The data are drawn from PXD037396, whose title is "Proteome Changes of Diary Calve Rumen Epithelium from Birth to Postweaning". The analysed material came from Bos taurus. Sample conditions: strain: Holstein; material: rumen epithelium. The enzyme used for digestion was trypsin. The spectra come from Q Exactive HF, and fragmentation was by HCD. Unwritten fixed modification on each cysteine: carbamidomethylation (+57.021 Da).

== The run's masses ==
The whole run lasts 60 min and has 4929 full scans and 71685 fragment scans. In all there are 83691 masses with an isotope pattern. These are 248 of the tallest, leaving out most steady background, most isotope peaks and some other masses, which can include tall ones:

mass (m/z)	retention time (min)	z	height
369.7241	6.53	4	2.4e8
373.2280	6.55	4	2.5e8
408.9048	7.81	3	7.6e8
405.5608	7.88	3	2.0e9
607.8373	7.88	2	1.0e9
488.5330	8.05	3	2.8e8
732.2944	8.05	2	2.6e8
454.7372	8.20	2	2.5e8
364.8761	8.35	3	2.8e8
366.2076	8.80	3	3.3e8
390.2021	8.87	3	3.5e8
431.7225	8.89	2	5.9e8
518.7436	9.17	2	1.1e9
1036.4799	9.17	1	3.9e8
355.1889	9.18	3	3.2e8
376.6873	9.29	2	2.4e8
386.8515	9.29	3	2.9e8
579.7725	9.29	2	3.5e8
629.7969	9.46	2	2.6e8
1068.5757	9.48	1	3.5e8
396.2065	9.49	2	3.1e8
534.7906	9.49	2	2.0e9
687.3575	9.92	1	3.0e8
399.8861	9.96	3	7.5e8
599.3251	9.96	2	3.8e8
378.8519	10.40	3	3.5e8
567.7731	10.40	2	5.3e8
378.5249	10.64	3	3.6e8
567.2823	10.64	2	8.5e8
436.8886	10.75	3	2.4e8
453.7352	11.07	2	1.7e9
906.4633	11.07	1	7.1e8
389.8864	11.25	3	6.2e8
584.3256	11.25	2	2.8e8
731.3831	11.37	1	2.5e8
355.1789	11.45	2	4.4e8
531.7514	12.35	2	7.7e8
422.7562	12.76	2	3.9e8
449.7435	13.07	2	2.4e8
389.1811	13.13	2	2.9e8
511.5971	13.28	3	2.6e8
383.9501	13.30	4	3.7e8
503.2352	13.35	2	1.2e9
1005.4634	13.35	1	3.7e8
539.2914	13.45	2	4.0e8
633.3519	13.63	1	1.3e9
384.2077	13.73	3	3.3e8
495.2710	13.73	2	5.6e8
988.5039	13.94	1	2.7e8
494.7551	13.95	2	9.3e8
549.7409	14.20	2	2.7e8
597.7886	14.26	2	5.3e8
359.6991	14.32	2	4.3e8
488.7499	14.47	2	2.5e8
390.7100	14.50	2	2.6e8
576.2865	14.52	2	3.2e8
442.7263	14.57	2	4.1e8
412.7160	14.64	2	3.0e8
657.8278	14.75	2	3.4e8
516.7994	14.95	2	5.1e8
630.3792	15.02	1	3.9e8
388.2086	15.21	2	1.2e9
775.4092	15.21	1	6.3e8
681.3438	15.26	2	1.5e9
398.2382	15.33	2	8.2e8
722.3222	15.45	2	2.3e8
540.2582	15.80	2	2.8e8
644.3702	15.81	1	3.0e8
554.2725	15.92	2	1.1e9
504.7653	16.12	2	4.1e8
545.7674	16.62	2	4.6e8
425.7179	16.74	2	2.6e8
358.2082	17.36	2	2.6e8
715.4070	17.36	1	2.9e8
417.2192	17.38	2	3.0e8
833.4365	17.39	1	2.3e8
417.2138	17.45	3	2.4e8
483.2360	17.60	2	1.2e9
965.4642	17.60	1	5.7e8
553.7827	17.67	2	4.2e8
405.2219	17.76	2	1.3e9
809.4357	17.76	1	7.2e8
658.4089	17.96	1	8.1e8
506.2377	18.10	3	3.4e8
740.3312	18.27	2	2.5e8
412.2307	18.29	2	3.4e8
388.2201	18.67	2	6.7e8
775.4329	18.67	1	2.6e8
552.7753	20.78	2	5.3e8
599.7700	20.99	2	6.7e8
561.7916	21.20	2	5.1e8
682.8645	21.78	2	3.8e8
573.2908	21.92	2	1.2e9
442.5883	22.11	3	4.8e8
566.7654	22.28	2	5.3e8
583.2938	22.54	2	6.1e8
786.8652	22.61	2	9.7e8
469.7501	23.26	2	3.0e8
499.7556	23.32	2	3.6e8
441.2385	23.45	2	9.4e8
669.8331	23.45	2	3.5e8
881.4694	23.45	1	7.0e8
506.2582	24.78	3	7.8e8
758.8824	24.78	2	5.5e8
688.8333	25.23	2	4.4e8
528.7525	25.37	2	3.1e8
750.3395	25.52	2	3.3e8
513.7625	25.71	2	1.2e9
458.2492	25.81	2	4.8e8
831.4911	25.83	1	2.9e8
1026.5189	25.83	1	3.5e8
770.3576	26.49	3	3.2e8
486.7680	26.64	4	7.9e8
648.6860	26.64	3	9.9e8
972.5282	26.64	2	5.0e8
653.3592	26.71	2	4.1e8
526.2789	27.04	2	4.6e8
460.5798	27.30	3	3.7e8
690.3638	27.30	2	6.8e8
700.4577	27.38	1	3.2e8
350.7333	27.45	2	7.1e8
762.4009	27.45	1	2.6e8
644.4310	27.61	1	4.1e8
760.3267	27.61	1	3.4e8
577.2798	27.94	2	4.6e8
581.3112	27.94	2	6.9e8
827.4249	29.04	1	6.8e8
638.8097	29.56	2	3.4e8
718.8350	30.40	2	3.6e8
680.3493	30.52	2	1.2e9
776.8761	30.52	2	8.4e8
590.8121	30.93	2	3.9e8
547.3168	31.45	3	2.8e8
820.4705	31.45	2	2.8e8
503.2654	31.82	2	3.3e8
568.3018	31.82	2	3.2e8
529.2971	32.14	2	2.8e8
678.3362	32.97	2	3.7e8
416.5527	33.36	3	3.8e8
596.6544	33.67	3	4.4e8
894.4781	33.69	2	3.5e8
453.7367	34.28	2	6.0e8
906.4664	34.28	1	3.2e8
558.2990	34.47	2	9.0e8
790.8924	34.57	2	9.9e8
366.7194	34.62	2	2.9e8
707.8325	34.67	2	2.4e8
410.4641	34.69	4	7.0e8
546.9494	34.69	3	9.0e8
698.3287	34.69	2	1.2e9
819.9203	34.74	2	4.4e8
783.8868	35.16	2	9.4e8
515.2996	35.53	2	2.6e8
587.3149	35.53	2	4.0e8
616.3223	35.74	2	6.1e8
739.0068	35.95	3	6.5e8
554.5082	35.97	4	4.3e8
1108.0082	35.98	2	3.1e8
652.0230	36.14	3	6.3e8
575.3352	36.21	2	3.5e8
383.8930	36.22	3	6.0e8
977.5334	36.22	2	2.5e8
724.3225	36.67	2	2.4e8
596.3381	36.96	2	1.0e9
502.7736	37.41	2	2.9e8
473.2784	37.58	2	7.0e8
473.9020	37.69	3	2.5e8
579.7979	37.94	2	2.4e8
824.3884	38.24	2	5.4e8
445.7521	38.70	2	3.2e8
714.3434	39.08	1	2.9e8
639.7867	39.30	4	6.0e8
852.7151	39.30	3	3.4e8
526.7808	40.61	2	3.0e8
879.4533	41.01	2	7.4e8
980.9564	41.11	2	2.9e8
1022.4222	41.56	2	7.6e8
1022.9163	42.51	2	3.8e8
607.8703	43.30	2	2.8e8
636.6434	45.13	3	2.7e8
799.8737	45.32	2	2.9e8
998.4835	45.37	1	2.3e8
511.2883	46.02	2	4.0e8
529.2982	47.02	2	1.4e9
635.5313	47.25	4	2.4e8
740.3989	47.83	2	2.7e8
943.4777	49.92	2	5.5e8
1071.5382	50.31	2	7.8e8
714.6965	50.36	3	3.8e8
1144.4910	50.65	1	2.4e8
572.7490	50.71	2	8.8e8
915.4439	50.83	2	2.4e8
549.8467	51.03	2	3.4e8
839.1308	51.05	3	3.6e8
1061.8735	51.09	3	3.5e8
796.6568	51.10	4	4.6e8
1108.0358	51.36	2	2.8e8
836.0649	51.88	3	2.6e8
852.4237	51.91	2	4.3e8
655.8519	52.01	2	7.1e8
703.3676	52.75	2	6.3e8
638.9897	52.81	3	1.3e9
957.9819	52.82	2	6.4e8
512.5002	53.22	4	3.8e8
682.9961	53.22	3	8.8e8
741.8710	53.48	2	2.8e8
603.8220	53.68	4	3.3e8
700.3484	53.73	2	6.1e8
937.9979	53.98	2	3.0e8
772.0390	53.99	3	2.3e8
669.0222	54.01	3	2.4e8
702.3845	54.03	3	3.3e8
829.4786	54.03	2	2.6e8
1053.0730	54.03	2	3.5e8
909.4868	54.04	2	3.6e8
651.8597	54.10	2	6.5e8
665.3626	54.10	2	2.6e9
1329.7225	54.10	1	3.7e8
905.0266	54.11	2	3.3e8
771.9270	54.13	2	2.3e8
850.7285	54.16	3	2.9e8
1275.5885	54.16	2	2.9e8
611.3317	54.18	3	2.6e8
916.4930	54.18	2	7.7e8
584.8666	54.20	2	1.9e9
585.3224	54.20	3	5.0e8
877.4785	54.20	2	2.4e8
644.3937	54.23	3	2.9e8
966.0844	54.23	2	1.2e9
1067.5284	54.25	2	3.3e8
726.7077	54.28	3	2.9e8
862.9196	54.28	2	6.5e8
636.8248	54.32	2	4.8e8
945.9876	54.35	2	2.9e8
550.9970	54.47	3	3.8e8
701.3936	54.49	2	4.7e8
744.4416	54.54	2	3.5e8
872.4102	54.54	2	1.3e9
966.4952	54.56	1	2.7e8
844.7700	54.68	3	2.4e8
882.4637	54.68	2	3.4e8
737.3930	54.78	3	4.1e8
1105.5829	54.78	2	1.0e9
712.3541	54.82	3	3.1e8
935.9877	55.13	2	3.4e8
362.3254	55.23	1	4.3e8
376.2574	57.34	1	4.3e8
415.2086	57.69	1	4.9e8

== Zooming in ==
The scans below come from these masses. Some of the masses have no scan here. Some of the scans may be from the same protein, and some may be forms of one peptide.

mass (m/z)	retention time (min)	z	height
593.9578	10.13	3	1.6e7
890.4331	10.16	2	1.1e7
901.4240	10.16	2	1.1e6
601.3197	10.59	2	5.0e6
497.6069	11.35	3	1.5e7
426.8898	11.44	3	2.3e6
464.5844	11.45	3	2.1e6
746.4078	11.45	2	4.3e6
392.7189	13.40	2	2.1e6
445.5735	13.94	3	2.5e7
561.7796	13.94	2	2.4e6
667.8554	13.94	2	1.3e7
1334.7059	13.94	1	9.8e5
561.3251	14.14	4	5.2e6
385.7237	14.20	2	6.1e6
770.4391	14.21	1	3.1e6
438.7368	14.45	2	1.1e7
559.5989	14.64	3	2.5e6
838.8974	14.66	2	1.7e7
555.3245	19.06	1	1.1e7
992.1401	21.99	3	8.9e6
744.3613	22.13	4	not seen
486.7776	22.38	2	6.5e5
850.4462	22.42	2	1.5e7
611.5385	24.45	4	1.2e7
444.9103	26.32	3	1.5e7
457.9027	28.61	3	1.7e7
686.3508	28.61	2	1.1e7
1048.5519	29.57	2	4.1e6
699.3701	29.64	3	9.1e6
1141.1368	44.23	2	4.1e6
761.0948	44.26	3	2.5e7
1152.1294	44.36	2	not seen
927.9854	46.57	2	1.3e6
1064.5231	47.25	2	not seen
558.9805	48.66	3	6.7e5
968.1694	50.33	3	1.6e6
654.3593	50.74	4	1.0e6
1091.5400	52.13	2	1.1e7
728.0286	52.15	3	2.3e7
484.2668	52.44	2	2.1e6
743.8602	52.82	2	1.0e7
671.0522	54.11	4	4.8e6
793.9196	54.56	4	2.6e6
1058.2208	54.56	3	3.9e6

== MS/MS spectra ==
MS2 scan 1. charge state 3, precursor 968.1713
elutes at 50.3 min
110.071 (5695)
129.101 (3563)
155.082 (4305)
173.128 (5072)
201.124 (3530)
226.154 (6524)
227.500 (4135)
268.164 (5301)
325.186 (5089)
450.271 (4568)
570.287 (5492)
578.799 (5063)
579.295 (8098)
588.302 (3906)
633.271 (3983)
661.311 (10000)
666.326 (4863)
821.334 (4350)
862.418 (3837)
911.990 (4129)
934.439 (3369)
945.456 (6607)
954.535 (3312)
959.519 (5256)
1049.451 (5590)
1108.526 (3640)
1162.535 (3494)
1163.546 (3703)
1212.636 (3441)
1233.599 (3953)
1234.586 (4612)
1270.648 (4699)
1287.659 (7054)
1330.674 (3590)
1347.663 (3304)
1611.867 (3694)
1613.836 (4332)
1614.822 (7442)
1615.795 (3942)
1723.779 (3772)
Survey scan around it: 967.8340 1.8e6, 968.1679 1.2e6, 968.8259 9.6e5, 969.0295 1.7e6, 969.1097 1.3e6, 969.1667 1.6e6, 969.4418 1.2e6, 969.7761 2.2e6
Leading candidate: unknown

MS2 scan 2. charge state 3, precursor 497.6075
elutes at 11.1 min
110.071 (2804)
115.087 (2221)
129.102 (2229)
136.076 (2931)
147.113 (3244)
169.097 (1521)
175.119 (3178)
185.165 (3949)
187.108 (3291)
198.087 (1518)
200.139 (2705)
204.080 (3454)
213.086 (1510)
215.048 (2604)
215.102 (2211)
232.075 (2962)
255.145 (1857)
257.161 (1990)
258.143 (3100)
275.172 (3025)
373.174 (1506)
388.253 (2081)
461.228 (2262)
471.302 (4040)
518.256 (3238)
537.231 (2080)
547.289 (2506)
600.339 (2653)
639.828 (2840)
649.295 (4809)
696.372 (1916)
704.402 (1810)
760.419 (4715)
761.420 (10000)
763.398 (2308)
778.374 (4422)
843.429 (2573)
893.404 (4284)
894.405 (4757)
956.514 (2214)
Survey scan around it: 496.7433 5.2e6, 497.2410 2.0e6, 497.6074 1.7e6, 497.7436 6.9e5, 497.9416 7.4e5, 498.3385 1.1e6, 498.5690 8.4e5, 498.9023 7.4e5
Leading candidate: VLGQHLDQEPAKR 99%
Fragment matches:
m/z 110.071: imm(H)
m/z 175.119: y1
m/z 185.165: a2
m/z 471.302: y4
m/z 547.289: y9^2+
m/z 600.339: y5
m/z 639.828: y11^2+
m/z 696.372: y12^2+
m/z 843.429: y7
m/z 956.514: y8

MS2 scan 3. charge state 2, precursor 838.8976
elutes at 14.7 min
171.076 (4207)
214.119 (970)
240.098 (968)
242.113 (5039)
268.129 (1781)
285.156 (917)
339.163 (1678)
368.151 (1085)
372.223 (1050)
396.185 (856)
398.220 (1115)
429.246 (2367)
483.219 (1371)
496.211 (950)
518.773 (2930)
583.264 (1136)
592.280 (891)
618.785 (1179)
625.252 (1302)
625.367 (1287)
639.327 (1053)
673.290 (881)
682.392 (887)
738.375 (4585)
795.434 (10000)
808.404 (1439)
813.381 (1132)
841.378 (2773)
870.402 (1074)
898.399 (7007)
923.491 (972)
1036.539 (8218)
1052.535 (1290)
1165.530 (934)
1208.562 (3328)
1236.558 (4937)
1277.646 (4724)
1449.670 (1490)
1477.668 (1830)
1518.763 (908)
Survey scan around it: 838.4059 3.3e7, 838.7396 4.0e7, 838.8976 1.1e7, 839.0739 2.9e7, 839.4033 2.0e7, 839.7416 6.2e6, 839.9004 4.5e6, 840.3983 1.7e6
Leading candidate: [Gln->pyro-Glu]-QQQQESQVPEEHVK 90%
Fragment matches:
m/z 240.098: b2
m/z 368.151: b3
m/z 496.211: b4
m/z 625.252: b5
m/z 738.375: y6
m/z 1052.535: y9
m/z 1165.530: b10

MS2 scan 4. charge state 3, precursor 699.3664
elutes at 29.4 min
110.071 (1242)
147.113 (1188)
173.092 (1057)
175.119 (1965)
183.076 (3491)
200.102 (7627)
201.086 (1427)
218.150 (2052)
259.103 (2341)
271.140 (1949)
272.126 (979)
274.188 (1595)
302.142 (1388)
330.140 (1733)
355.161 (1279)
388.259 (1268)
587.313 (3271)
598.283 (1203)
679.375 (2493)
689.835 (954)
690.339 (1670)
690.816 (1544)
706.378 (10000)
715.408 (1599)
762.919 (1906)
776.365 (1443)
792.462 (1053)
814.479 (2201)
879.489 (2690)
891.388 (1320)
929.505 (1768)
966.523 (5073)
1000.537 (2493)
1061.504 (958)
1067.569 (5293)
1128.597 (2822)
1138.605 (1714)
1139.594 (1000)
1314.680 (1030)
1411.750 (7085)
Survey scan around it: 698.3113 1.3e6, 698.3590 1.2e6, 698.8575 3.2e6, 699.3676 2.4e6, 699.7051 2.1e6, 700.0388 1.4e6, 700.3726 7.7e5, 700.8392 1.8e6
Leading candidate: AQAEATLPSVQADVKPSEVR 99%
Fragment matches:
m/z 173.092: int AT
m/z 175.119: y1
m/z 183.076: b2-NH3
m/z 200.102: b2
m/z 201.086: int AE
m/z 271.140: b3
m/z 272.126: int AEA
m/z 274.188: y2
m/z 587.313: y5
m/z 598.283: int PSVQAD
m/z 706.378: y13^2+
m/z 715.408: y6
m/z 762.919: y14^2+
m/z 814.479: y7
m/z 929.505: y8
m/z 1000.537: y9
m/z 1128.597: y10
m/z 1314.680: y12
m/z 1411.750: y13
Probably co-isolated: GSNATSSLYQAVAK, 2+, precursor 698.85. Ions: y1 147.113, y2 218.150, b3 259.103, b4 330.140, y6 679.375, y7 792.462, y8 879.489, y9 966.523, y10 1067.569, y11 1138.605

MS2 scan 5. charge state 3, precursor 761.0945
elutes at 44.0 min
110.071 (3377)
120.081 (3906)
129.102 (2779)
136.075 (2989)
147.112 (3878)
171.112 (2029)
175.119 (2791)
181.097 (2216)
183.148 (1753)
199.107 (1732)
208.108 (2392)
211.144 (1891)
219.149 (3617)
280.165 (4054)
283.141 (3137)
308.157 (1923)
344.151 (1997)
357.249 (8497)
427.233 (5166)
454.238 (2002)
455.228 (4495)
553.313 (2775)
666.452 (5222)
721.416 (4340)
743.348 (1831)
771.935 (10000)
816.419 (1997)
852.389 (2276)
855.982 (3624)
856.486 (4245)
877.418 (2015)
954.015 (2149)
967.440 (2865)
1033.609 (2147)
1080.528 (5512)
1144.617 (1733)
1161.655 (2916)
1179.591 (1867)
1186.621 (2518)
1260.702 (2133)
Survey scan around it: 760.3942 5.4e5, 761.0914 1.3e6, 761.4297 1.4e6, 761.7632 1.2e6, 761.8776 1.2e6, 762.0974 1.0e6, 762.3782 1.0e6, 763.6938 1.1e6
Leading candidate: QPVFVPAPGQVQETHPVLPLK 90%
Fragment matches:
m/z 110.071: imm(H)
m/z 120.081: imm(F)
m/z 129.102: y1-H2O
m/z 147.112: y1
m/z 183.148: int LP-CO
m/z 208.108: b2-H2O
m/z 211.144: int LP
m/z 283.141: int PGQ
m/z 308.157: b3-NH3
m/z 357.249: y3
m/z 454.238: b4-H2O
m/z 455.228: b4-NH3
m/z 553.313: b5-H2O
m/z 666.452: y6
m/z 771.935: y14^2+
m/z 855.982: y16^2+
m/z 856.486: y16^2+ isotope
m/z 954.015: b18-H2O^2+
m/z 1033.609: y9
m/z 1161.655: y10

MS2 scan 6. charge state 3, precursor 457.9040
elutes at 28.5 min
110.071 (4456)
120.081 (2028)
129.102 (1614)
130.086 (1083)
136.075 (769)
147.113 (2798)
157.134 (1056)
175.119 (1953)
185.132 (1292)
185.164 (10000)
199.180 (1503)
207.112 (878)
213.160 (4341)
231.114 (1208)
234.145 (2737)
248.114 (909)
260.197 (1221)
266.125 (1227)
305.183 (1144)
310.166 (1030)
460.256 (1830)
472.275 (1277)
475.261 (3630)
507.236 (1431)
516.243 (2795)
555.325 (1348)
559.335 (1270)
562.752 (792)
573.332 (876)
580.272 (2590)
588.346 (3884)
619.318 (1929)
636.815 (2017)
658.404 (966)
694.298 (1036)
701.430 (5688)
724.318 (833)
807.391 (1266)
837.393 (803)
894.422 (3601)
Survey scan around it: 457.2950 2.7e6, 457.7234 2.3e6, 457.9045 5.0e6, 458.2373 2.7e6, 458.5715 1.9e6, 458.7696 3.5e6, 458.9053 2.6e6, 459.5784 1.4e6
Leading candidate: VLGAHSLEEMASK 99%
Fragment matches:
m/z 110.071: imm(H)
m/z 129.102: y1-H2O
m/z 130.086: y1-NH3
m/z 147.113: y1
m/z 185.164: a2
m/z 213.160: b2
m/z 234.145: y2
m/z 266.125: int GAH
m/z 305.183: y3
m/z 507.236: y9-H2O^2+
m/z 516.243: y9^2+
m/z 580.272: y11^2+
m/z 636.815: y12^2+
m/z 694.298: y6
m/z 807.391: y7
m/z 894.422: y8

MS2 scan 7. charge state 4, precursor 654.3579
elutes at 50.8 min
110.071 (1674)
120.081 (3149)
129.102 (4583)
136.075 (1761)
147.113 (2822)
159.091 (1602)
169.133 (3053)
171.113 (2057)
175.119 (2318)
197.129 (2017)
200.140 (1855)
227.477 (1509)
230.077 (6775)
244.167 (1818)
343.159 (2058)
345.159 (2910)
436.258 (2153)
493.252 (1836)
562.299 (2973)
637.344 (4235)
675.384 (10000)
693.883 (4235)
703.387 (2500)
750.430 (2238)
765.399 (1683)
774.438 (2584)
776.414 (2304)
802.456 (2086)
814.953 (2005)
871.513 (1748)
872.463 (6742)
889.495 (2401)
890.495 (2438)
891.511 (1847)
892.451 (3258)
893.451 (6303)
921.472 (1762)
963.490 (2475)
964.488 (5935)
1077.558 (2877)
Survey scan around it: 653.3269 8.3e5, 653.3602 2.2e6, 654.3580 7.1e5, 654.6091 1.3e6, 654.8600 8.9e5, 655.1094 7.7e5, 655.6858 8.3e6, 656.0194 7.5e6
Leading candidate: IKGWVNQNHPVLLEDPVLCAIAK 90%
Fragment matches:
m/z 110.071: imm(H)
m/z 129.102: y1-H2O
m/z 147.113: y1
m/z 159.091: imm(W)
m/z 200.140: y2-H2O
m/z 345.159: int LCA
m/z 436.258: y8^2+
m/z 562.299: y5
m/z 637.344: b11^2+
m/z 675.384: y6
m/z 693.883: b12^2+
m/z 750.430: b13^2+
m/z 814.953: b14^2+
m/z 871.513: y8
m/z 872.463: b15^2+
m/z 1077.558: b9

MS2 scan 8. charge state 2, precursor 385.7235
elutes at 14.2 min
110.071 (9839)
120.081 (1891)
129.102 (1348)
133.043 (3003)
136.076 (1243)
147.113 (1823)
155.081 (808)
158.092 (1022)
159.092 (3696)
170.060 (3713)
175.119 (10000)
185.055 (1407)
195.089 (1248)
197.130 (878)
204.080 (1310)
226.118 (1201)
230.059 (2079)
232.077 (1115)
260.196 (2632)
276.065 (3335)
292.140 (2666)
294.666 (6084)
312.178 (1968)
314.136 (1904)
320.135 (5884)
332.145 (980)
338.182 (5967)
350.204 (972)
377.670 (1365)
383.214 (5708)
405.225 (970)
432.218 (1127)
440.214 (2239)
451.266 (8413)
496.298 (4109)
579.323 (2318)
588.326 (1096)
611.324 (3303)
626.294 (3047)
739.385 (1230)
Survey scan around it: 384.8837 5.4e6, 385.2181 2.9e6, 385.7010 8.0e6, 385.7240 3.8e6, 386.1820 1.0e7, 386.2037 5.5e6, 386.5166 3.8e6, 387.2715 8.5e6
Leading candidate: APQVDIK 90%
Fragment matches:
m/z 129.102: y1-H2O
m/z 147.113: y1
m/z 260.196: y2
m/z 350.204: y6^2+

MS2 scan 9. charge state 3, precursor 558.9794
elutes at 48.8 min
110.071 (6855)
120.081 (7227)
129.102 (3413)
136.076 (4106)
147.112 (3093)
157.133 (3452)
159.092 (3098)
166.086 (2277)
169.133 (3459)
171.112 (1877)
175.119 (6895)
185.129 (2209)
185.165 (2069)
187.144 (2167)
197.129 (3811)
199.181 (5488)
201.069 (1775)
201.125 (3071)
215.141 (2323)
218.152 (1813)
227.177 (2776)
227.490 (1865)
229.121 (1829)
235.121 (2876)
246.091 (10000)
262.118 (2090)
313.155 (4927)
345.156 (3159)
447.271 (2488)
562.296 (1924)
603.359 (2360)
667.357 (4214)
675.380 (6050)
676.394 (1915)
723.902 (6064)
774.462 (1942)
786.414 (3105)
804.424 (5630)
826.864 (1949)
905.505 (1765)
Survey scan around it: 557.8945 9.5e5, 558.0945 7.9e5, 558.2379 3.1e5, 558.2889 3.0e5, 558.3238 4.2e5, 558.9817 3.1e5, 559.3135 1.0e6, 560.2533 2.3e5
Against scan 7, the neutral mass is about 939.49 Da lighter. Recurring here: that scan's y1, y5 and y6.
Leading candidate: HPVLLEDPVLCAIAK 99%
Fragment matches:
m/z 110.071: imm(H)
m/z 129.102: y1-H2O
m/z 147.112: y1
m/z 201.125: y2-NH3
m/z 218.152: y2
m/z 235.121: b2
m/z 345.156: int LCA
m/z 447.271: b4
m/z 562.296: y5
m/z 675.380: y6
m/z 774.462: y7
m/z 786.414: b7-H2O
m/z 804.424: b7

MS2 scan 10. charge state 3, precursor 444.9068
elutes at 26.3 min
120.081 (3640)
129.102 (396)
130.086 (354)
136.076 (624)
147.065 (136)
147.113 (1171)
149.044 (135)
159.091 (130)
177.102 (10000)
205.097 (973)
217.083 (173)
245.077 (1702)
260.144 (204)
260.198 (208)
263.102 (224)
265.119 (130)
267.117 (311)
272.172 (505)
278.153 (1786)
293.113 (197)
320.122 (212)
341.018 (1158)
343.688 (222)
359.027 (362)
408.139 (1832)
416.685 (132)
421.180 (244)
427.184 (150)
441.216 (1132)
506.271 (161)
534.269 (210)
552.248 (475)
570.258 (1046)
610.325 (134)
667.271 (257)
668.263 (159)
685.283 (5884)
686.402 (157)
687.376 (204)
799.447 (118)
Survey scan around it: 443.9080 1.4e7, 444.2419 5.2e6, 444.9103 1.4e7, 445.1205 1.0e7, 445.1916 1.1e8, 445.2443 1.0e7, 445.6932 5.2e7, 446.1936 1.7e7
Leading candidate: LPEGHLPEAELK 90%
Fragment matches:
m/z 129.102: y1-H2O
m/z 130.086: y1-NH3
m/z 147.113: y1
m/z 260.198: y2
m/z 343.688: y6^2+
m/z 506.271: a5
m/z 534.269: b5
m/z 610.325: y11^2+
m/z 799.447: y7
Probably co-isolated: GFDEYMK, 2+, precursor 445.19. Ions: b2 205.097, y2 278.153, b3 320.122, y3 441.216, y4 570.258, y5 685.283

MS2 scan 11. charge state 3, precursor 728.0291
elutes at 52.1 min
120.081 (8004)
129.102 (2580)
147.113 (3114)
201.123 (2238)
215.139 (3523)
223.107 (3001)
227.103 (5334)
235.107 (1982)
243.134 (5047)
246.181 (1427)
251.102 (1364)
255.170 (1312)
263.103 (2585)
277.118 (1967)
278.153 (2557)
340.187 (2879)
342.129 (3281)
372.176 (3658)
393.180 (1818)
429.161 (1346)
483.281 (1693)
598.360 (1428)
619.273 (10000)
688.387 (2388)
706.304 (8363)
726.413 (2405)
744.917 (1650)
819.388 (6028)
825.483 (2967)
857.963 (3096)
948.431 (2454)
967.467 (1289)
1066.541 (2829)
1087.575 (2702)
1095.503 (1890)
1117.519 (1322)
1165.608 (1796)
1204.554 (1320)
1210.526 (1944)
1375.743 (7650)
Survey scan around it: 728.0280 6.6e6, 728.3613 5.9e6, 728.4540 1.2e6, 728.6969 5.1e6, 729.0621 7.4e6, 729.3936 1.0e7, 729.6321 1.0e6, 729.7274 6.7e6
Leading candidate: IKENIQVFDFELSPEDMK 98%
Fragment matches:
m/z 120.081: imm(F)
m/z 129.102: y1-H2O
m/z 147.113: y1
m/z 201.123: int LS
m/z 215.139: int EL-CO
m/z 227.103: int PE
m/z 235.107: int FD-CO
m/z 243.134: int EL
m/z 263.103: int FD
m/z 277.118: int FE
m/z 278.153: y2
m/z 342.129: int PED
m/z 393.180: y3
m/z 429.161: int SPED
m/z 598.360: b5
m/z 619.273: y5
m/z 706.304: y6
m/z 726.413: b6
m/z 819.388: y7
m/z 825.483: b7
m/z 948.431: y8
m/z 1087.575: b9
m/z 1095.503: y9
m/z 1210.526: y10

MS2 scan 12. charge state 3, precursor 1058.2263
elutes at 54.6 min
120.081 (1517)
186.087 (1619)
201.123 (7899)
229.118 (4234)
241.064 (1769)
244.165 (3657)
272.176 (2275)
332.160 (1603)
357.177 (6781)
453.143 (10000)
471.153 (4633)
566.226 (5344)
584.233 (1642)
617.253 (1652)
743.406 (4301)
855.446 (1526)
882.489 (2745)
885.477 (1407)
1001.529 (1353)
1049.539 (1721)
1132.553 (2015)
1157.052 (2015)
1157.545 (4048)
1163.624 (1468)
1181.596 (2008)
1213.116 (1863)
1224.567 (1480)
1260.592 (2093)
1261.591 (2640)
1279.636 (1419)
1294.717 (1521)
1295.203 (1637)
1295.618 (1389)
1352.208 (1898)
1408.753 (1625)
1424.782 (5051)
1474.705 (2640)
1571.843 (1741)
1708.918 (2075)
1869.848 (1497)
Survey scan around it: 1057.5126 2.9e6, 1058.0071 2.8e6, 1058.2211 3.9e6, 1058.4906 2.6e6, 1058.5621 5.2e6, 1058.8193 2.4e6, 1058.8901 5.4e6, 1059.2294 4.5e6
Leading candidate: DLQLDYVDLYLIHFPVSMKPGEELLPK 90%
Fragment matches:
m/z 120.081: imm(F)
m/z 201.123: a2
m/z 229.118: b2
m/z 244.165: y2
m/z 357.177: b3
m/z 882.489: y8
m/z 1163.624: y20^2+
m/z 1352.208: y23^2+
m/z 1408.753: y24^2+
m/z 1424.782: y13
m/z 1571.843: y14
m/z 1708.918: y15

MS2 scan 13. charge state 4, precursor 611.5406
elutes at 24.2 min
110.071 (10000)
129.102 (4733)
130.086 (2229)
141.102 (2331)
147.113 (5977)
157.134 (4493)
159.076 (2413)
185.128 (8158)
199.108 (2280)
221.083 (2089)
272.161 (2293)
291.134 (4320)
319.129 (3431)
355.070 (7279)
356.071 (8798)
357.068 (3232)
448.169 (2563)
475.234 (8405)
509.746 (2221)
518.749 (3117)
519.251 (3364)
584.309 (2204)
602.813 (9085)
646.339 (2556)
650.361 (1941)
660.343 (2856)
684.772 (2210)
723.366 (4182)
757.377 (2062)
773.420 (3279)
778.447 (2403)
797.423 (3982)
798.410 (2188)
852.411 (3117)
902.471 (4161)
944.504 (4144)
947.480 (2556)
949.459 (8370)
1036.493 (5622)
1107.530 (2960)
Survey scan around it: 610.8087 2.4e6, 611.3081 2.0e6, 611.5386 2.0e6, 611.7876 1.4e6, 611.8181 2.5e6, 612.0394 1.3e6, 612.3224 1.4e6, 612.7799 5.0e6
Leading candidate: EQHMEHQEAEHLGLQLEQEK 60%
Fragment matches:
m/z 110.071: imm(H)
m/z 129.102: y1-H2O
m/z 130.086: y1-NH3
m/z 147.113: y1
m/z 319.129: b5-H2O^2+
m/z 646.339: y5
m/z 684.772: b11-H2O^2+
m/z 757.377: y6-NH3
m/z 944.504: y8
Probably co-isolated: IASPEGQDYLK, 2+, precursor 610.81. Ions: b2 185.128, b3 272.161, y6 723.366, y7 852.411, y8 949.459, y9 1036.493, y10 1107.530

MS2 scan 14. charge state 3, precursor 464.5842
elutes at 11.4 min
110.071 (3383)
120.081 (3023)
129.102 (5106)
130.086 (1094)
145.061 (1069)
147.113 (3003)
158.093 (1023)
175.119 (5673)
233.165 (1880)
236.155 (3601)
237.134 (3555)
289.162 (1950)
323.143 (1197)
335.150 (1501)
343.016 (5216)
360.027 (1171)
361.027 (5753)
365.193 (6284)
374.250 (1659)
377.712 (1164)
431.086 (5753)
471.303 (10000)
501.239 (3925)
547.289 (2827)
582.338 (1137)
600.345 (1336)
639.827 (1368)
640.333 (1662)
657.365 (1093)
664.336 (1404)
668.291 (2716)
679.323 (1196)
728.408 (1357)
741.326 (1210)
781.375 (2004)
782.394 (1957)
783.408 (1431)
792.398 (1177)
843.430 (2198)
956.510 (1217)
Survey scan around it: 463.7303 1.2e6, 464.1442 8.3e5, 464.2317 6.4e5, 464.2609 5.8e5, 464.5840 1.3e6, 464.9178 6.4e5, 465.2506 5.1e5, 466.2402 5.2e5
Compared with scan 2, this peptide measures about 99.07 Da lighter. The peaks in common include scan 2's y1, y4, y5, y7, y8, y9^2+ and y11^2+.
Leading candidate: LGQHLDQEPAKR 99%
Fragment matches:
m/z 110.071: imm(H)
m/z 158.093: y1-NH3
m/z 175.119: y1
m/z 236.155: y4^2+
m/z 323.143: int GQH
m/z 365.193: y9^3+
m/z 374.250: y3
m/z 471.303: y4
m/z 501.239: b9-NH3^2+
m/z 547.289: y9^2+
m/z 582.338: y5-H2O
m/z 600.345: y5
m/z 639.827: y11^2+
m/z 640.333: y11^2+ isotope
m/z 664.336: b6
m/z 728.408: y6
m/z 792.398: b7
m/z 843.430: y7
m/z 956.510: y8

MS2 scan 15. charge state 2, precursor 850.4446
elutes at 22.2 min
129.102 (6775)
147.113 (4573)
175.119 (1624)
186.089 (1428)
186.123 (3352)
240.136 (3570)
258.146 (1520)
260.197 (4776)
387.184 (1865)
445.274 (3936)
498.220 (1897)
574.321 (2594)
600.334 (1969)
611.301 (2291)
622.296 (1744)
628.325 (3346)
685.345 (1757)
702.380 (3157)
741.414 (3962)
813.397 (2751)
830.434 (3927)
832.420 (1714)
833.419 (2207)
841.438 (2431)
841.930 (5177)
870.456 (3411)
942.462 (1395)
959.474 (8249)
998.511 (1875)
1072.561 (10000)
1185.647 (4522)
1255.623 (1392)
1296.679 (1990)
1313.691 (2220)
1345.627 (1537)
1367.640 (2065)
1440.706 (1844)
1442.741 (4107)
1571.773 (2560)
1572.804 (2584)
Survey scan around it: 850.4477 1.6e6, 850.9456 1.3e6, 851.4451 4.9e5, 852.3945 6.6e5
Leading candidate: KEEQLLEQQEGQLK 99%
Fragment matches:
m/z 129.102: y1-H2O
m/z 147.113: y1
m/z 186.089: int GQ
m/z 240.136: b2-H2O
m/z 258.146: b2
m/z 260.197: y2
m/z 387.184: b3
m/z 445.274: y4
m/z 498.220: b4-NH3
m/z 574.321: y5
m/z 600.334: a5
m/z 611.301: b5-NH3
m/z 628.325: b5
m/z 685.345: y6-NH3
m/z 702.380: y6
m/z 741.414: b6
m/z 813.397: y7-NH3
m/z 830.434: y7
m/z 841.438: p-H2O^2+
m/z 841.930: p-NH3^2+
m/z 870.456: b7
m/z 942.462: y8-NH3
m/z 959.474: y8
m/z 998.511: b8
m/z 1072.561: y9
m/z 1185.647: y10
m/z 1255.623: b10
m/z 1296.679: y11-NH3
m/z 1313.691: y11
m/z 1440.706: b12
m/z 1442.741: y12
m/z 1571.773: y13

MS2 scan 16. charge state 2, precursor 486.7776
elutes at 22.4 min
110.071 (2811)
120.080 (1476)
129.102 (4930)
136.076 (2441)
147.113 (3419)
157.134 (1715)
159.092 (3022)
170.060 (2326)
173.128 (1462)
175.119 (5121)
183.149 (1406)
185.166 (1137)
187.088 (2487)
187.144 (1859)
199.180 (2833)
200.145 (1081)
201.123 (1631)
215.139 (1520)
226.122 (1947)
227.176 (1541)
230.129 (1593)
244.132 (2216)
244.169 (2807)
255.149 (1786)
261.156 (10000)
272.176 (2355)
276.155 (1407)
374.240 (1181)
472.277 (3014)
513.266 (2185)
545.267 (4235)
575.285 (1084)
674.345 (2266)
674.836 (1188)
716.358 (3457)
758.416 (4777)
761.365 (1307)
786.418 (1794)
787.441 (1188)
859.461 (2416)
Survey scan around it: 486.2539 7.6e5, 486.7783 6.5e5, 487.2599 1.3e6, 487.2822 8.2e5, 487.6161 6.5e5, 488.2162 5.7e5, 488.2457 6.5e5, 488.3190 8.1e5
Leading candidate: LTNQDLLR 90%
Fragment matches:
m/z 175.119: y1
m/z 187.144: a2
m/z 215.139: b2
m/z 758.416: y6
m/z 859.461: y7

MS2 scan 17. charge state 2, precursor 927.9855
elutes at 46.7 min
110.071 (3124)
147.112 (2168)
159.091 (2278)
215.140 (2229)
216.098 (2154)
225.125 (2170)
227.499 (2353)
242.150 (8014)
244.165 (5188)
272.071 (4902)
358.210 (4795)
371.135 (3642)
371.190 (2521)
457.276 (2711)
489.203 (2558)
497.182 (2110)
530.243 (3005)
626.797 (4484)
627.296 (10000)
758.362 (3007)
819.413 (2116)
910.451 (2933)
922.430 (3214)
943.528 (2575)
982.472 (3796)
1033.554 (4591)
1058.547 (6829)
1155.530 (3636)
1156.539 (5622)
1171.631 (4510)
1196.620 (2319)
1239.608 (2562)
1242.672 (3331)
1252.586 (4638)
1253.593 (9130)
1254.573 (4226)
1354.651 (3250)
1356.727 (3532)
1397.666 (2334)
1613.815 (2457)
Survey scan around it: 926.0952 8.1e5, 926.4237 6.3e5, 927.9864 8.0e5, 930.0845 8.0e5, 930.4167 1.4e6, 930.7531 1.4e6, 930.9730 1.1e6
Leading candidate: LQEQNAIDMEIIVNPK 99%
Fragment matches:
m/z 147.112: y1
m/z 225.125: b2-NH3
m/z 242.150: b2
m/z 244.165: y2
m/z 358.210: y3
m/z 371.190: b3
m/z 457.276: y4
m/z 489.203: int IDME
m/z 943.528: y8
m/z 1058.547: y9
m/z 1171.631: y10
m/z 1242.672: y11
m/z 1356.727: y12
m/z 1613.815: y14

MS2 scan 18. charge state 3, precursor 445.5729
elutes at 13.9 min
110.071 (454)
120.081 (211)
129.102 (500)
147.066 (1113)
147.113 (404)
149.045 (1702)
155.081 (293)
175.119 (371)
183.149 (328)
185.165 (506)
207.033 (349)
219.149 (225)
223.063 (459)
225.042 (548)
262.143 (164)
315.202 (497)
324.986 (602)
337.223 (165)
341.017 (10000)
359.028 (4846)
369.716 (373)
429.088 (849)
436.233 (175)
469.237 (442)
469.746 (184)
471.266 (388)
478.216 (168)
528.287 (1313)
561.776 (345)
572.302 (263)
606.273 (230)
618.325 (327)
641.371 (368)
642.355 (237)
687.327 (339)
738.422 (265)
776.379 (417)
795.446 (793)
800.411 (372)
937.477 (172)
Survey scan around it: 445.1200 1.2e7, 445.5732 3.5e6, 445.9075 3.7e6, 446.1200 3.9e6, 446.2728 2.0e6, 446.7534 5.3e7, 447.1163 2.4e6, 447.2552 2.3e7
Relative to scan 2, the neutral mass is about 156.10 Da lighter. Moved by the same mass, divided by the ion's charge: that scan's y4 to 315.202 (y3 here), y7 to 687.327 (y6 here), y8 to 800.411 (y7 here), y9^2+ to 469.237 (y8^2+ here), y11^2+ to 561.776 (y10^2+ here).
Leading candidate: VLGQHLDQEPAK 90%
Fragment matches:
m/z 110.071: imm(H)
m/z 129.102: y1-H2O
m/z 147.113: y1
m/z 185.165: a2
m/z 315.202: y3
m/z 469.237: y8^2+
m/z 561.776: y10^2+
m/z 572.302: y5
m/z 618.325: y11^2+
m/z 687.327: y6
m/z 800.411: y7
m/z 937.477: y8

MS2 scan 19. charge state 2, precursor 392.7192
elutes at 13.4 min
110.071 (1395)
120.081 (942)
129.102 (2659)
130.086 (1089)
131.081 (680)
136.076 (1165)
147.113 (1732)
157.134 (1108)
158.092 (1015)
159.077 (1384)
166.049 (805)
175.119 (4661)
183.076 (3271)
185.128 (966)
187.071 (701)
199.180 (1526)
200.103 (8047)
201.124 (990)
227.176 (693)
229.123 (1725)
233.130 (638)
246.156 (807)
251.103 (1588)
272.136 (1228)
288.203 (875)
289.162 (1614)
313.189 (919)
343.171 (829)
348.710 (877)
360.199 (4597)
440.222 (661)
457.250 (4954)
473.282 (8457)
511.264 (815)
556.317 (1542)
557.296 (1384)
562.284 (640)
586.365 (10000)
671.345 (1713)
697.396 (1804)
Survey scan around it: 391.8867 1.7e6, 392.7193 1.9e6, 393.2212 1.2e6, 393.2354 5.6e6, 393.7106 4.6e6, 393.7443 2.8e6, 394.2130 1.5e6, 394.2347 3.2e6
Leading candidate: IDVPANR 90%
Fragment matches:
m/z 158.092: y1-NH3
m/z 175.119: y1
m/z 201.124: a2
m/z 272.136: y2-NH3
m/z 289.162: y2
m/z 343.171: y3-NH3
m/z 360.199: y3
m/z 440.222: y4-NH3
m/z 457.250: y4
m/z 556.317: y5
m/z 671.345: y6

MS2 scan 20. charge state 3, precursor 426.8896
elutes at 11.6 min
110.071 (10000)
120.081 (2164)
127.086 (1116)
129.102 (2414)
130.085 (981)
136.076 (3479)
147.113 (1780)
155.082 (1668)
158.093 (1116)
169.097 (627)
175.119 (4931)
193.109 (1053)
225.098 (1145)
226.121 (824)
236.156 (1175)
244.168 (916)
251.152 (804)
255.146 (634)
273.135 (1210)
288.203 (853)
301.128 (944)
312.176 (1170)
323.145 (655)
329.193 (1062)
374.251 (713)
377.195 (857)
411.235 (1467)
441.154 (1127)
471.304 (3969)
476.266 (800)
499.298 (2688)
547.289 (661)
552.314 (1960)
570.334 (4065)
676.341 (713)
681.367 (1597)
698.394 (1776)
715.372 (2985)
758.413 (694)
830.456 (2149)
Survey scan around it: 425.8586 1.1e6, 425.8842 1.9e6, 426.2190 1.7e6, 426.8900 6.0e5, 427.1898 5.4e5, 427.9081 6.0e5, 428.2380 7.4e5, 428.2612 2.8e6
Relative to scan 14, the neutral mass is about 113.08 Da lighter. The two peak together, so the shorter may have broken off the longer in the ion source. Recurring here: scan 14's y1, y3, y4, y4^2+ and y9^2+.
Leading candidate: GQHLDQEPAKR 98%
Fragment matches:
m/z 110.071: imm(H)
m/z 158.093: a2
m/z 175.119: y1
m/z 236.156: y4^2+
m/z 323.145: b3
m/z 374.251: y3
m/z 471.304: y4
m/z 547.289: y9^2+

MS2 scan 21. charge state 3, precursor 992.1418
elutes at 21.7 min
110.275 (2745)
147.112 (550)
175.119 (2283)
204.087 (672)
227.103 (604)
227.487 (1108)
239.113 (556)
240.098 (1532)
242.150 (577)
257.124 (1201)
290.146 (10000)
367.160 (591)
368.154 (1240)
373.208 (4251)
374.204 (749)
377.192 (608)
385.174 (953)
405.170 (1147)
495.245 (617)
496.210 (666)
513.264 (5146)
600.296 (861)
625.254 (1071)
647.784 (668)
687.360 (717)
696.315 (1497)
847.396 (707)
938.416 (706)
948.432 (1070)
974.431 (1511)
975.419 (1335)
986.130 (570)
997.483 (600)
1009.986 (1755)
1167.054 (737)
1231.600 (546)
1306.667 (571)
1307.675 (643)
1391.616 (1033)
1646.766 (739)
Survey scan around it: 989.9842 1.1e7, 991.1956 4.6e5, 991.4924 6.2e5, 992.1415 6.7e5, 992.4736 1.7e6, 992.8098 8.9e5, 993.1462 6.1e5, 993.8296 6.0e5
Leading candidate: QQQQESQVPEVHVEQQQQESQVPEK 90%
Fragment matches:
m/z 147.112: y1
m/z 239.113: b2-H2O
m/z 240.098: b2-NH3
m/z 257.124: b2
m/z 368.154: b3-NH3
m/z 373.208: y3
m/z 385.174: b3
m/z 496.210: b4-NH3
m/z 625.254: b5-NH3
m/z 687.360: y6
m/z 847.396: y14^2+
m/z 938.416: b8-H2O
m/z 986.130: p-H2O^3+
m/z 1009.986: y17^2+
m/z 1167.054: y20^2+
m/z 1231.600: y21^2+
m/z 1646.766: b14

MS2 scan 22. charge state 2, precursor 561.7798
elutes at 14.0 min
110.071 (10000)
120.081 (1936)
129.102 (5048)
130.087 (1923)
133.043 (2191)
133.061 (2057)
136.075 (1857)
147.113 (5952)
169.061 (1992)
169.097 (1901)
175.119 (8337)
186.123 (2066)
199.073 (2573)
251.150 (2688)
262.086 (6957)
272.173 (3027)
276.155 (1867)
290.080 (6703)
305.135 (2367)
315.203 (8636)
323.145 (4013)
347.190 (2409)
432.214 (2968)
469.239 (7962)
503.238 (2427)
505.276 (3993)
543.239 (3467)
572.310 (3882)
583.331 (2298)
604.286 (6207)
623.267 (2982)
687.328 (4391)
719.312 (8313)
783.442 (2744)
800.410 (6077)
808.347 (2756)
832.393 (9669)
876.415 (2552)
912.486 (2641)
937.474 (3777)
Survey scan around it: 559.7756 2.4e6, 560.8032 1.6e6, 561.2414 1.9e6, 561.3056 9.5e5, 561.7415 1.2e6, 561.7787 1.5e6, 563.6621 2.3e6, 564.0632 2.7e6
Against scan 20, the neutral mass is about 156.10 Da lighter. Recurring here: that scan's b3. Shifted by that mass, divided by the ion's charge: scan 20's y4 to 315.203 (y3 here), y9^2+ to 469.239 (y8^2+ here).
Leading candidate: GQHLDQEPAK 99%
Fragment matches:
m/z 110.071: imm(H)
m/z 129.102: y1-H2O
m/z 130.087: y1-NH3
m/z 147.113: y1
m/z 169.061: b2-NH3
m/z 305.135: b3-H2O
m/z 315.203: y3
m/z 323.145: b3
m/z 469.239: y8^2+
m/z 572.310: y5
m/z 687.328: y6
m/z 800.410: y7
m/z 808.347: b7
m/z 937.474: y8

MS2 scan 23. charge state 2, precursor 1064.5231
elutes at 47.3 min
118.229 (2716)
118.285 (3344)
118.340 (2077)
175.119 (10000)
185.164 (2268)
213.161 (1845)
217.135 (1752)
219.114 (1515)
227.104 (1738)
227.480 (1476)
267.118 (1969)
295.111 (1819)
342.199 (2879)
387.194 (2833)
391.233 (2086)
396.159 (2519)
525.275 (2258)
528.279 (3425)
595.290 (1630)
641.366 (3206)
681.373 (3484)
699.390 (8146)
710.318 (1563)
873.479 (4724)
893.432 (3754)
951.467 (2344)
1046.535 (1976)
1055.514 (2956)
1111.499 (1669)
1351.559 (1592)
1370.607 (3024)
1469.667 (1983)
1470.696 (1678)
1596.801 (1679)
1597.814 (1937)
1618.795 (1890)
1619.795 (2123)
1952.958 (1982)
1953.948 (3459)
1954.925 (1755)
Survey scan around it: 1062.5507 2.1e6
Leading candidate: LVEWIVMQCGPDVGRPDR via the M+1 peak 90%
Fragment matches:
m/z 175.119: y1
m/z 185.164: a2
m/z 213.161: b2
m/z 342.199: b3
m/z 387.194: y3
m/z 525.275: int PDVGR
m/z 528.279: b4
m/z 641.366: b5
m/z 681.373: y6-H2O
m/z 699.390: y6
m/z 893.432: y15^2+
m/z 951.467: y9-NH3
m/z 1055.514: p-NH3^2+
m/z 1111.499: y10-NH3
m/z 1370.607: y12-NH3
m/z 1469.667: y13-NH3
m/z 1952.958: b17
m/z 1953.948: b17 isotope

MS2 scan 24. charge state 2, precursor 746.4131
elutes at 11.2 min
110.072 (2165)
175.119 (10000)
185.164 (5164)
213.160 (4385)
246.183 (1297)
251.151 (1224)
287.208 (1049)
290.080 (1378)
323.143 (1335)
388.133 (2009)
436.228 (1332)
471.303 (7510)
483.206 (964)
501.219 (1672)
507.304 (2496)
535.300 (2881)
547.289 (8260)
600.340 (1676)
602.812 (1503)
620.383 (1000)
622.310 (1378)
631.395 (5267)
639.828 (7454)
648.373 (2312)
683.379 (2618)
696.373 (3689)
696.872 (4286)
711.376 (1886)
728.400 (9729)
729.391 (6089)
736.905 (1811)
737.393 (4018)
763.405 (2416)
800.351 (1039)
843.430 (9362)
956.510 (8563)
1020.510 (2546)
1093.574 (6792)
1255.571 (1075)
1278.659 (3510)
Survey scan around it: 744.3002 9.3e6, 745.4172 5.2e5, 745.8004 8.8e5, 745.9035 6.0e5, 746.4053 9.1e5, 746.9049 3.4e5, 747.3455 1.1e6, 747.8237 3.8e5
Leading candidate: VLGQHLDQEPAKR via the M+1 peak 99%
Fragment matches:
m/z 110.072: imm(H)
m/z 175.119: y1
m/z 185.164: a2
m/z 213.160: b2
m/z 251.151: int HL
m/z 323.143: int GQH
m/z 436.228: int LGQH
m/z 471.303: y4
m/z 507.304: a5
m/z 535.300: b5
m/z 547.289: y9^2+
m/z 600.340: y5
m/z 602.812: y10-NH3^2+
m/z 620.383: a6
m/z 639.828: y11^2+
m/z 648.373: b6
m/z 696.373: y12^2+
m/z 696.872: y12^2+ isotope
m/z 711.376: y6-NH3
m/z 728.400: y6
m/z 736.905: p-H2O^2+
m/z 737.393: p-NH3^2+
m/z 763.405: b7
m/z 843.430: y7
m/z 956.510: y8
m/z 1020.510: b9
m/z 1093.574: y9
m/z 1278.659: y11

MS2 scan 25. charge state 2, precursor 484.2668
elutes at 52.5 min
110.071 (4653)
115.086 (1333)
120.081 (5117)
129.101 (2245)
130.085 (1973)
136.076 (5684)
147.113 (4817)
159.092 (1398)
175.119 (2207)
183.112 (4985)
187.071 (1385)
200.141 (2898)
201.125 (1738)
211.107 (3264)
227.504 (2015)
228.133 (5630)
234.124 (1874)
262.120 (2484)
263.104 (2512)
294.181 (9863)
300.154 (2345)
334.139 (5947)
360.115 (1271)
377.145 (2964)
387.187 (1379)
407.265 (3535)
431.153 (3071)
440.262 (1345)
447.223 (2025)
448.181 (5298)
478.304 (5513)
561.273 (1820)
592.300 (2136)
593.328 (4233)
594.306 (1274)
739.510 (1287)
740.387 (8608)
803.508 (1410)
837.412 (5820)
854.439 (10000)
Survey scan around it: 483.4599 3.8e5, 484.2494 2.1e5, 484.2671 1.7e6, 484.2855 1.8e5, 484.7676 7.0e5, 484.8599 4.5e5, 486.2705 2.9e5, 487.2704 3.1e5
Leading candidate: INFDALFK 99%
Fragment matches:
m/z 120.081: imm(F)
m/z 129.101: y1-H2O
m/z 130.085: y1-NH3
m/z 147.113: y1
m/z 187.071: int DA
m/z 200.141: a2
m/z 211.107: b2-NH3
m/z 228.133: b2
m/z 234.124: int NF-CO
m/z 262.120: int NF
m/z 263.104: int FD
m/z 294.181: y2
m/z 300.154: int DAL
m/z 334.139: int FDA
m/z 377.145: int NFD
m/z 407.265: y3
m/z 447.223: int FDAL
m/z 448.181: int NFDA
m/z 478.304: y4
m/z 593.328: y5
m/z 837.412: y7-NH3
m/z 854.439: y7

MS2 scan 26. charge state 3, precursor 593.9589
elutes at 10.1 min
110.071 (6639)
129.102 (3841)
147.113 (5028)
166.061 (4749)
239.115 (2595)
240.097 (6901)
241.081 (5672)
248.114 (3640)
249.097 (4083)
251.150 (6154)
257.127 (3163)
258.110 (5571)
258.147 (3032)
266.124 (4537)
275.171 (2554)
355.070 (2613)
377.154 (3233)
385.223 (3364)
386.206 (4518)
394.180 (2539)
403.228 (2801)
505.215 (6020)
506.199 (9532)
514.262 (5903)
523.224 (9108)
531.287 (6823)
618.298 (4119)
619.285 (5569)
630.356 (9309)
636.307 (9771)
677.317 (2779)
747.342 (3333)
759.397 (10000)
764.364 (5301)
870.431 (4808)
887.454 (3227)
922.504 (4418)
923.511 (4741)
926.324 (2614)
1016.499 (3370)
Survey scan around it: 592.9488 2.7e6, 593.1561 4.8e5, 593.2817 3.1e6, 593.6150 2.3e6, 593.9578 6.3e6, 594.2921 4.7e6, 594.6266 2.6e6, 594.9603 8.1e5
Leading candidate: QHQELQEQEVQQQK 99%
Fragment matches:
m/z 110.071: imm(H)
m/z 129.102: y1-H2O
m/z 147.113: y1
m/z 248.114: b2-H2O
m/z 249.097: b2-NH3
m/z 258.147: y2-NH3
m/z 266.124: b2
m/z 275.171: y2
m/z 377.154: b3-NH3
m/z 386.206: y3-NH3
m/z 394.180: b3
m/z 403.228: y3
m/z 505.215: b4-H2O
m/z 506.199: b4-NH3
m/z 514.262: y4-NH3
m/z 523.224: b4
m/z 531.287: y4
m/z 618.298: b5-H2O
m/z 619.285: b5-NH3
m/z 630.356: y5
m/z 636.307: b5
m/z 747.342: b6-NH3
m/z 759.397: y6
m/z 764.364: b6
m/z 870.431: y7-NH3
m/z 887.454: y7
m/z 1016.499: y8

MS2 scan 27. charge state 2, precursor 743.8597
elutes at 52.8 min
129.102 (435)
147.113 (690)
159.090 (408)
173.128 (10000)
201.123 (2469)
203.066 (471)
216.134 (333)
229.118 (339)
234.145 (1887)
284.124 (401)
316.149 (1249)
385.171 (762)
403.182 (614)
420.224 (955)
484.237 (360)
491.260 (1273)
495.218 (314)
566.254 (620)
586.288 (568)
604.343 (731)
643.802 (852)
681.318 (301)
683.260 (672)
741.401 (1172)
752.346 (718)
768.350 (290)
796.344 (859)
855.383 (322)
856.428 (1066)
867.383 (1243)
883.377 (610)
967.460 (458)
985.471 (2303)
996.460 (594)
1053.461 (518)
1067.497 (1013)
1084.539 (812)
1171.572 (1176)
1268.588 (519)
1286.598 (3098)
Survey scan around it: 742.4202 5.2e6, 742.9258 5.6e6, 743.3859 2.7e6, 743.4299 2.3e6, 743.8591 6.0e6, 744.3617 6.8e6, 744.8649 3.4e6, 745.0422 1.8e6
Leading candidate: VTSDHINFDPVDK 75%; or VTDSHINFDPVDK 10%
The peaks leave doubt about the order of one residue pair.
Fragment matches under the best match:
m/z 129.102: y1-H2O
m/z 147.113: y1
m/z 173.128: a2
m/z 201.123: b2
m/z 203.066: int SD
m/z 385.171: b4-H2O
m/z 403.182: b4
m/z 643.802: y11^2+
m/z 1084.539: y9
m/z 1268.588: y11-H2O
m/z 1286.598: y11

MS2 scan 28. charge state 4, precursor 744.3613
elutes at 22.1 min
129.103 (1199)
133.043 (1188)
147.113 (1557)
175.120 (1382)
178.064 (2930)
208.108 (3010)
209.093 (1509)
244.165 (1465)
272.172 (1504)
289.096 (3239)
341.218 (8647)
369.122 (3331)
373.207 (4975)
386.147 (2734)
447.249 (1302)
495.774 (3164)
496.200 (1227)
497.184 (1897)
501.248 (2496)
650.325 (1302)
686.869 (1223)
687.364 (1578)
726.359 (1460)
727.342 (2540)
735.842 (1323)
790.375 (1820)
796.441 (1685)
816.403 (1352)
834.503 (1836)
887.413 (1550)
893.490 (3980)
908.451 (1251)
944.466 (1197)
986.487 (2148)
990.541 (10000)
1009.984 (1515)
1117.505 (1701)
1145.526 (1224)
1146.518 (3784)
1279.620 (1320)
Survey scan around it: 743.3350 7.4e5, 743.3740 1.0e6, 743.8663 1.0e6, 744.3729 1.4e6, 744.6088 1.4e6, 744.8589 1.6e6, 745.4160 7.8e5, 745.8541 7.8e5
The same neutral mass as scan 21, in a different charge state and at about the same time. Recurring here: that scan's y1, y3, y6 and y17^2+.
Leading candidate: QQQQESQVPEVHVEQQQQESQVPEK 90%
Fragment matches:
m/z 129.103: y1-H2O
m/z 147.113: y1
m/z 373.207: y3
m/z 687.364: y6
m/z 816.403: y7
m/z 944.466: y8
m/z 1009.984: y17^2+

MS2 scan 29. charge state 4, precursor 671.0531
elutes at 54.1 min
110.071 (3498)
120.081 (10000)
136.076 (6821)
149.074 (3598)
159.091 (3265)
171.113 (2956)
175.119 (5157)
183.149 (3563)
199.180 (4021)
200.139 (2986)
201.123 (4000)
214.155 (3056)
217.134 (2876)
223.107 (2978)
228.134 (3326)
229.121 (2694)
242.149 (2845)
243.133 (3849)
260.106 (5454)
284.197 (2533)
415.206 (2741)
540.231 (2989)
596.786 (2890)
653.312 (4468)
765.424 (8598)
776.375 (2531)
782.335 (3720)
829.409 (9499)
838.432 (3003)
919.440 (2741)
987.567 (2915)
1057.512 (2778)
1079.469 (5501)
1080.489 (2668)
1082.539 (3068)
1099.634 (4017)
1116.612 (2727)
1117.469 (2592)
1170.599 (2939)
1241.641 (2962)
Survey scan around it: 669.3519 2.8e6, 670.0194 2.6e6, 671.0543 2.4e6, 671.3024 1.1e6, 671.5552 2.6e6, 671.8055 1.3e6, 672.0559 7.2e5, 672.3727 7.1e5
Leading candidate: MVHN[Deamidated]GIEYGDMQLICEAYHLMR 85%
Fragment matches:
m/z 110.071: imm(H)
m/z 136.076: imm(Y)
m/z 175.119: y1
m/z 540.231: b5
m/z 596.786: y9^2+
m/z 653.312: b6
m/z 782.335: b7
m/z 919.440: y7
m/z 1079.469: y8
m/z 1117.469: b10

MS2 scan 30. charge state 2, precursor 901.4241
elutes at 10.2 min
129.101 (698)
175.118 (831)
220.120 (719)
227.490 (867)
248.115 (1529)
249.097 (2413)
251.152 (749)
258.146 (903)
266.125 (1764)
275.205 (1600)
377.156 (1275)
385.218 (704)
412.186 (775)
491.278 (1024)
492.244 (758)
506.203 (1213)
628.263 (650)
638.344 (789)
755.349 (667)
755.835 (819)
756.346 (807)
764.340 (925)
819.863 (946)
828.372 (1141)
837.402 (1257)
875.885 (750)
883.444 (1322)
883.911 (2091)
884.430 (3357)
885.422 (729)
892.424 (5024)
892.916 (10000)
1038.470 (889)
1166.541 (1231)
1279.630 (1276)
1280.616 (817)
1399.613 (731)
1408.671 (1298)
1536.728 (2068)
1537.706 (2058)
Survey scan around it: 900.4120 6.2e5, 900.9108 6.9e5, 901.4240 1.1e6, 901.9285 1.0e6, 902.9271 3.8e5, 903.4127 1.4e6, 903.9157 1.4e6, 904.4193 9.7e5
Leading candidate: QHQELQEQEVQQQK plus a sodium ion in place of a proton (+21.982 Da), site not determined 90%
Fragment matches:
m/z 129.101: y1-H2O
m/z 248.115: b2-H2O
m/z 249.097: b2-NH3
m/z 258.146: y2-NH3
m/z 266.125: b2
m/z 377.156: b3-NH3
m/z 385.218: y3-H2O
m/z 506.203: b4-NH3
m/z 755.349: b12-H2O^2+
m/z 755.835: b12-NH3^2+
m/z 764.340: b12^2+
m/z 819.863: b13-NH3^2+
m/z 828.372: b13^2+
m/z 837.402: y13^2+
m/z 892.424: p-H2O^2+
m/z 892.916: p-NH3^2+
m/z 1038.470: y8
m/z 1166.541: y9
m/z 1279.630: y10
m/z 1399.613: b11
m/z 1408.671: y11
m/z 1536.728: y12

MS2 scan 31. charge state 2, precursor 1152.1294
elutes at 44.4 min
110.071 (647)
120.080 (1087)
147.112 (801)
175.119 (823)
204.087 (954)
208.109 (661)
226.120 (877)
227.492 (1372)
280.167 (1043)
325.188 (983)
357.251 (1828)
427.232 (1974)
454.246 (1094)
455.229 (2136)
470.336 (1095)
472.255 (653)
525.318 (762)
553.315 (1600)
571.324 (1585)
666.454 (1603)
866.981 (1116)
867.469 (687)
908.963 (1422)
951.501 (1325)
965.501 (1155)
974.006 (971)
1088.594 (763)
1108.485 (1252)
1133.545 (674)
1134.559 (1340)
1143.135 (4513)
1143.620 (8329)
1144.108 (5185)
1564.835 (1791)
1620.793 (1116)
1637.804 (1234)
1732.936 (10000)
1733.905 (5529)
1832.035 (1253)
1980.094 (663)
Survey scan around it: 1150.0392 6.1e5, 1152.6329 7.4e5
Leading candidate: QPVFVPAPGQVQETHPVLPLK with a sodium ion in place of a proton (+21.982 Da); the site is not settled 40%
Fragment matches:
m/z 110.071: imm(H)
m/z 120.080: imm(F)
m/z 147.112: y1
m/z 208.109: b2-H2O
m/z 226.120: b2
m/z 325.188: b3
m/z 357.251: y3
m/z 454.246: b4-H2O
m/z 455.229: b4-NH3
m/z 470.336: y4
m/z 472.255: b4
m/z 553.315: b5-H2O
m/z 571.324: b5
m/z 666.454: y6
m/z 866.981: y16^2+
m/z 908.963: b17-NH3^2+
m/z 965.501: b18-NH3^2+
m/z 974.006: b18^2+
m/z 1143.135: p-H2O^2+
m/z 1143.620: p-NH3^2+
m/z 1564.835: y14
m/z 1620.793: b15-NH3
m/z 1637.804: b15
m/z 1732.936: y16
m/z 1832.035: y17

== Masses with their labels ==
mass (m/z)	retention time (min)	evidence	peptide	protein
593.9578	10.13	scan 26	QHQELQEQEVQQQK	IVL
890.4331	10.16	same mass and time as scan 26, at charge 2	QHQELQEQEVQQQK	IVL
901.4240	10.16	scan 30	QHQELQEQEVQQQK, carrying a sodium ion in place of a proton (+21.982 Da) at an undetermined site	IVL
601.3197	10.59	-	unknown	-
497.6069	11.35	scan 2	VLGQHLDQEPAKR	IVL
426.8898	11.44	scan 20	GQHLDQEPAKR	IVL
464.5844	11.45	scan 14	LGQHLDQEPAKR	IVL
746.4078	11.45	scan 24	VLGQHLDQEPAKR via the M+1 peak	IVL
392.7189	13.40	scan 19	IDVPANR	-
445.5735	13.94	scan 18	VLGQHLDQEPAK	IVL
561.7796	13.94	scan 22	GQHLDQEPAK	IVL
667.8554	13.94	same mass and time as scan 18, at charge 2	VLGQHLDQEPAK	IVL
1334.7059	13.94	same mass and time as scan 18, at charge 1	VLGQHLDQEPAK	IVL
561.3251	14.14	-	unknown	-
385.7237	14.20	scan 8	APQVDIK	AHNAK2
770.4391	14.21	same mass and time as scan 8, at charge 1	APQVDIK	AHNAK2
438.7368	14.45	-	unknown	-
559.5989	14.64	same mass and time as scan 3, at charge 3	[Gln->pyro-Glu]-QQQQESQVPEEHVK	IVL
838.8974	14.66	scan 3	[Gln->pyro-Glu]-QQQQESQVPEEHVK	IVL
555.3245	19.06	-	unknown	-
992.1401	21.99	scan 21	QQQQESQVPEVHVEQQQQESQVPEK	IVL
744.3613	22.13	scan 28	QQQQESQVPEVHVEQQQQESQVPEK	IVL
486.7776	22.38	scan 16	LTNQDLLR	TMEM214
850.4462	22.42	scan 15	KEEQLLEQQEGQLK	IVL
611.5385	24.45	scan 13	EQHMEHQEAEHLGLQLEQEK (uncertain)	IVL, if the peptide is right
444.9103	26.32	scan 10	LPEGHLPEAELK	AHNAK2
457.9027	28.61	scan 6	VLGAHSLEEMASK	PGD
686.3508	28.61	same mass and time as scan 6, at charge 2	VLGAHSLEEMASK	PGD
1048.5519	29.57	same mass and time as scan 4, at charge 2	AQAEATLPSVQADVKPSEVR	AHNAK2
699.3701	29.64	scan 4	AQAEATLPSVQADVKPSEVR	AHNAK2
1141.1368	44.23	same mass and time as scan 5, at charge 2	QPVFVPAPGQVQETHPVLPLK	IVL
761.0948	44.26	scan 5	QPVFVPAPGQVQETHPVLPLK	IVL
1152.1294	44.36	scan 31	QPVFVPAPGQVQETHPVLPLK and a sodium ion in place of a proton (+21.982 Da), position not fixed by the fragments (only a guess)	IVL, if the peptide is right
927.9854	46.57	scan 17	LQEQNAIDMEIIVNPK	UGP2
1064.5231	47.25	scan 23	LVEWIVMQCGPDVGRPDR via the M+1 peak	TAGLN
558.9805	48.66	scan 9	HPVLLEDPVLCAIAK	NADP-dependent oxidoreductase domain-containing protein (A0AAA9SK09)
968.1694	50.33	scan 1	unknown	-
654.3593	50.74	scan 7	IKGWVNQNHPVLLEDPVLCAIAK	NADP-dependent oxidoreductase domain-containing protein (A0AAA9SK09)
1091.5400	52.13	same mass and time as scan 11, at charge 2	IKENIQVFDFELSPEDMK	NADP-dependent oxidoreductase domain-containing protein (A0AAA9SK09)
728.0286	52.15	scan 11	IKENIQVFDFELSPEDMK	NADP-dependent oxidoreductase domain-containing protein (A0AAA9SK09)
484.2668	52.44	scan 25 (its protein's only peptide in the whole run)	INFDALFK	TMBIM6 (rests on one peptide)
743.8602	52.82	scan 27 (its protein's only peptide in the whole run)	VTSDHINFDPVDK (uncertain)	IL6ST, if the peptide is right (rests on one peptide)
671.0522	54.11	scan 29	MVHN[Deamidated]GIEYGDMQLICEAYHLMR	PGD
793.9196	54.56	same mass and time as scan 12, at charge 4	DLQLDYVDLYLIHFPVSMKPGEELLPK	NADP-dependent oxidoreductase domain-containing protein (A0AAA9SK09)
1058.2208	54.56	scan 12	DLQLDYVDLYLIHFPVSMKPGEELLPK	NADP-dependent oxidoreductase domain-containing protein (A0AAA9SK09)

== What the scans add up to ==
- Scans 2, 3, 5, 14, 15, 18, 20, 21, 22, 24, 26, 28 and 30: 10 peptides of IVL protein (IVL, A6QNU2). These scans cover residues 230-268, 301-314, 351-363 and 370-404 of its 422 residues. Scans 13 and 31 may belong here too.
- Scans 4, 8 and 10: 3 peptides of AHNAK nucleoprotein 2 (AHNAK2, A0A3Q1MK97). These scans cover residues 532-551, 570-581 and 610-616 of its 5697 residues.
- Scans 6 and 29: 2 peptides of 6-phosphogluconate dehydrogenase, decarboxylating (PGD, A0A3S5ZPM3). These scans cover residues 128-140 and 261-282 of its 559 residues.
- Scans 7, 9, 11 and 12: 4 peptides of NADP-dependent oxidoreductase domain-containing protein (LOC132342088, A0AAA9SK09). These scans cover residues 105-131, 224-246 and 309-326 of its 355 residues.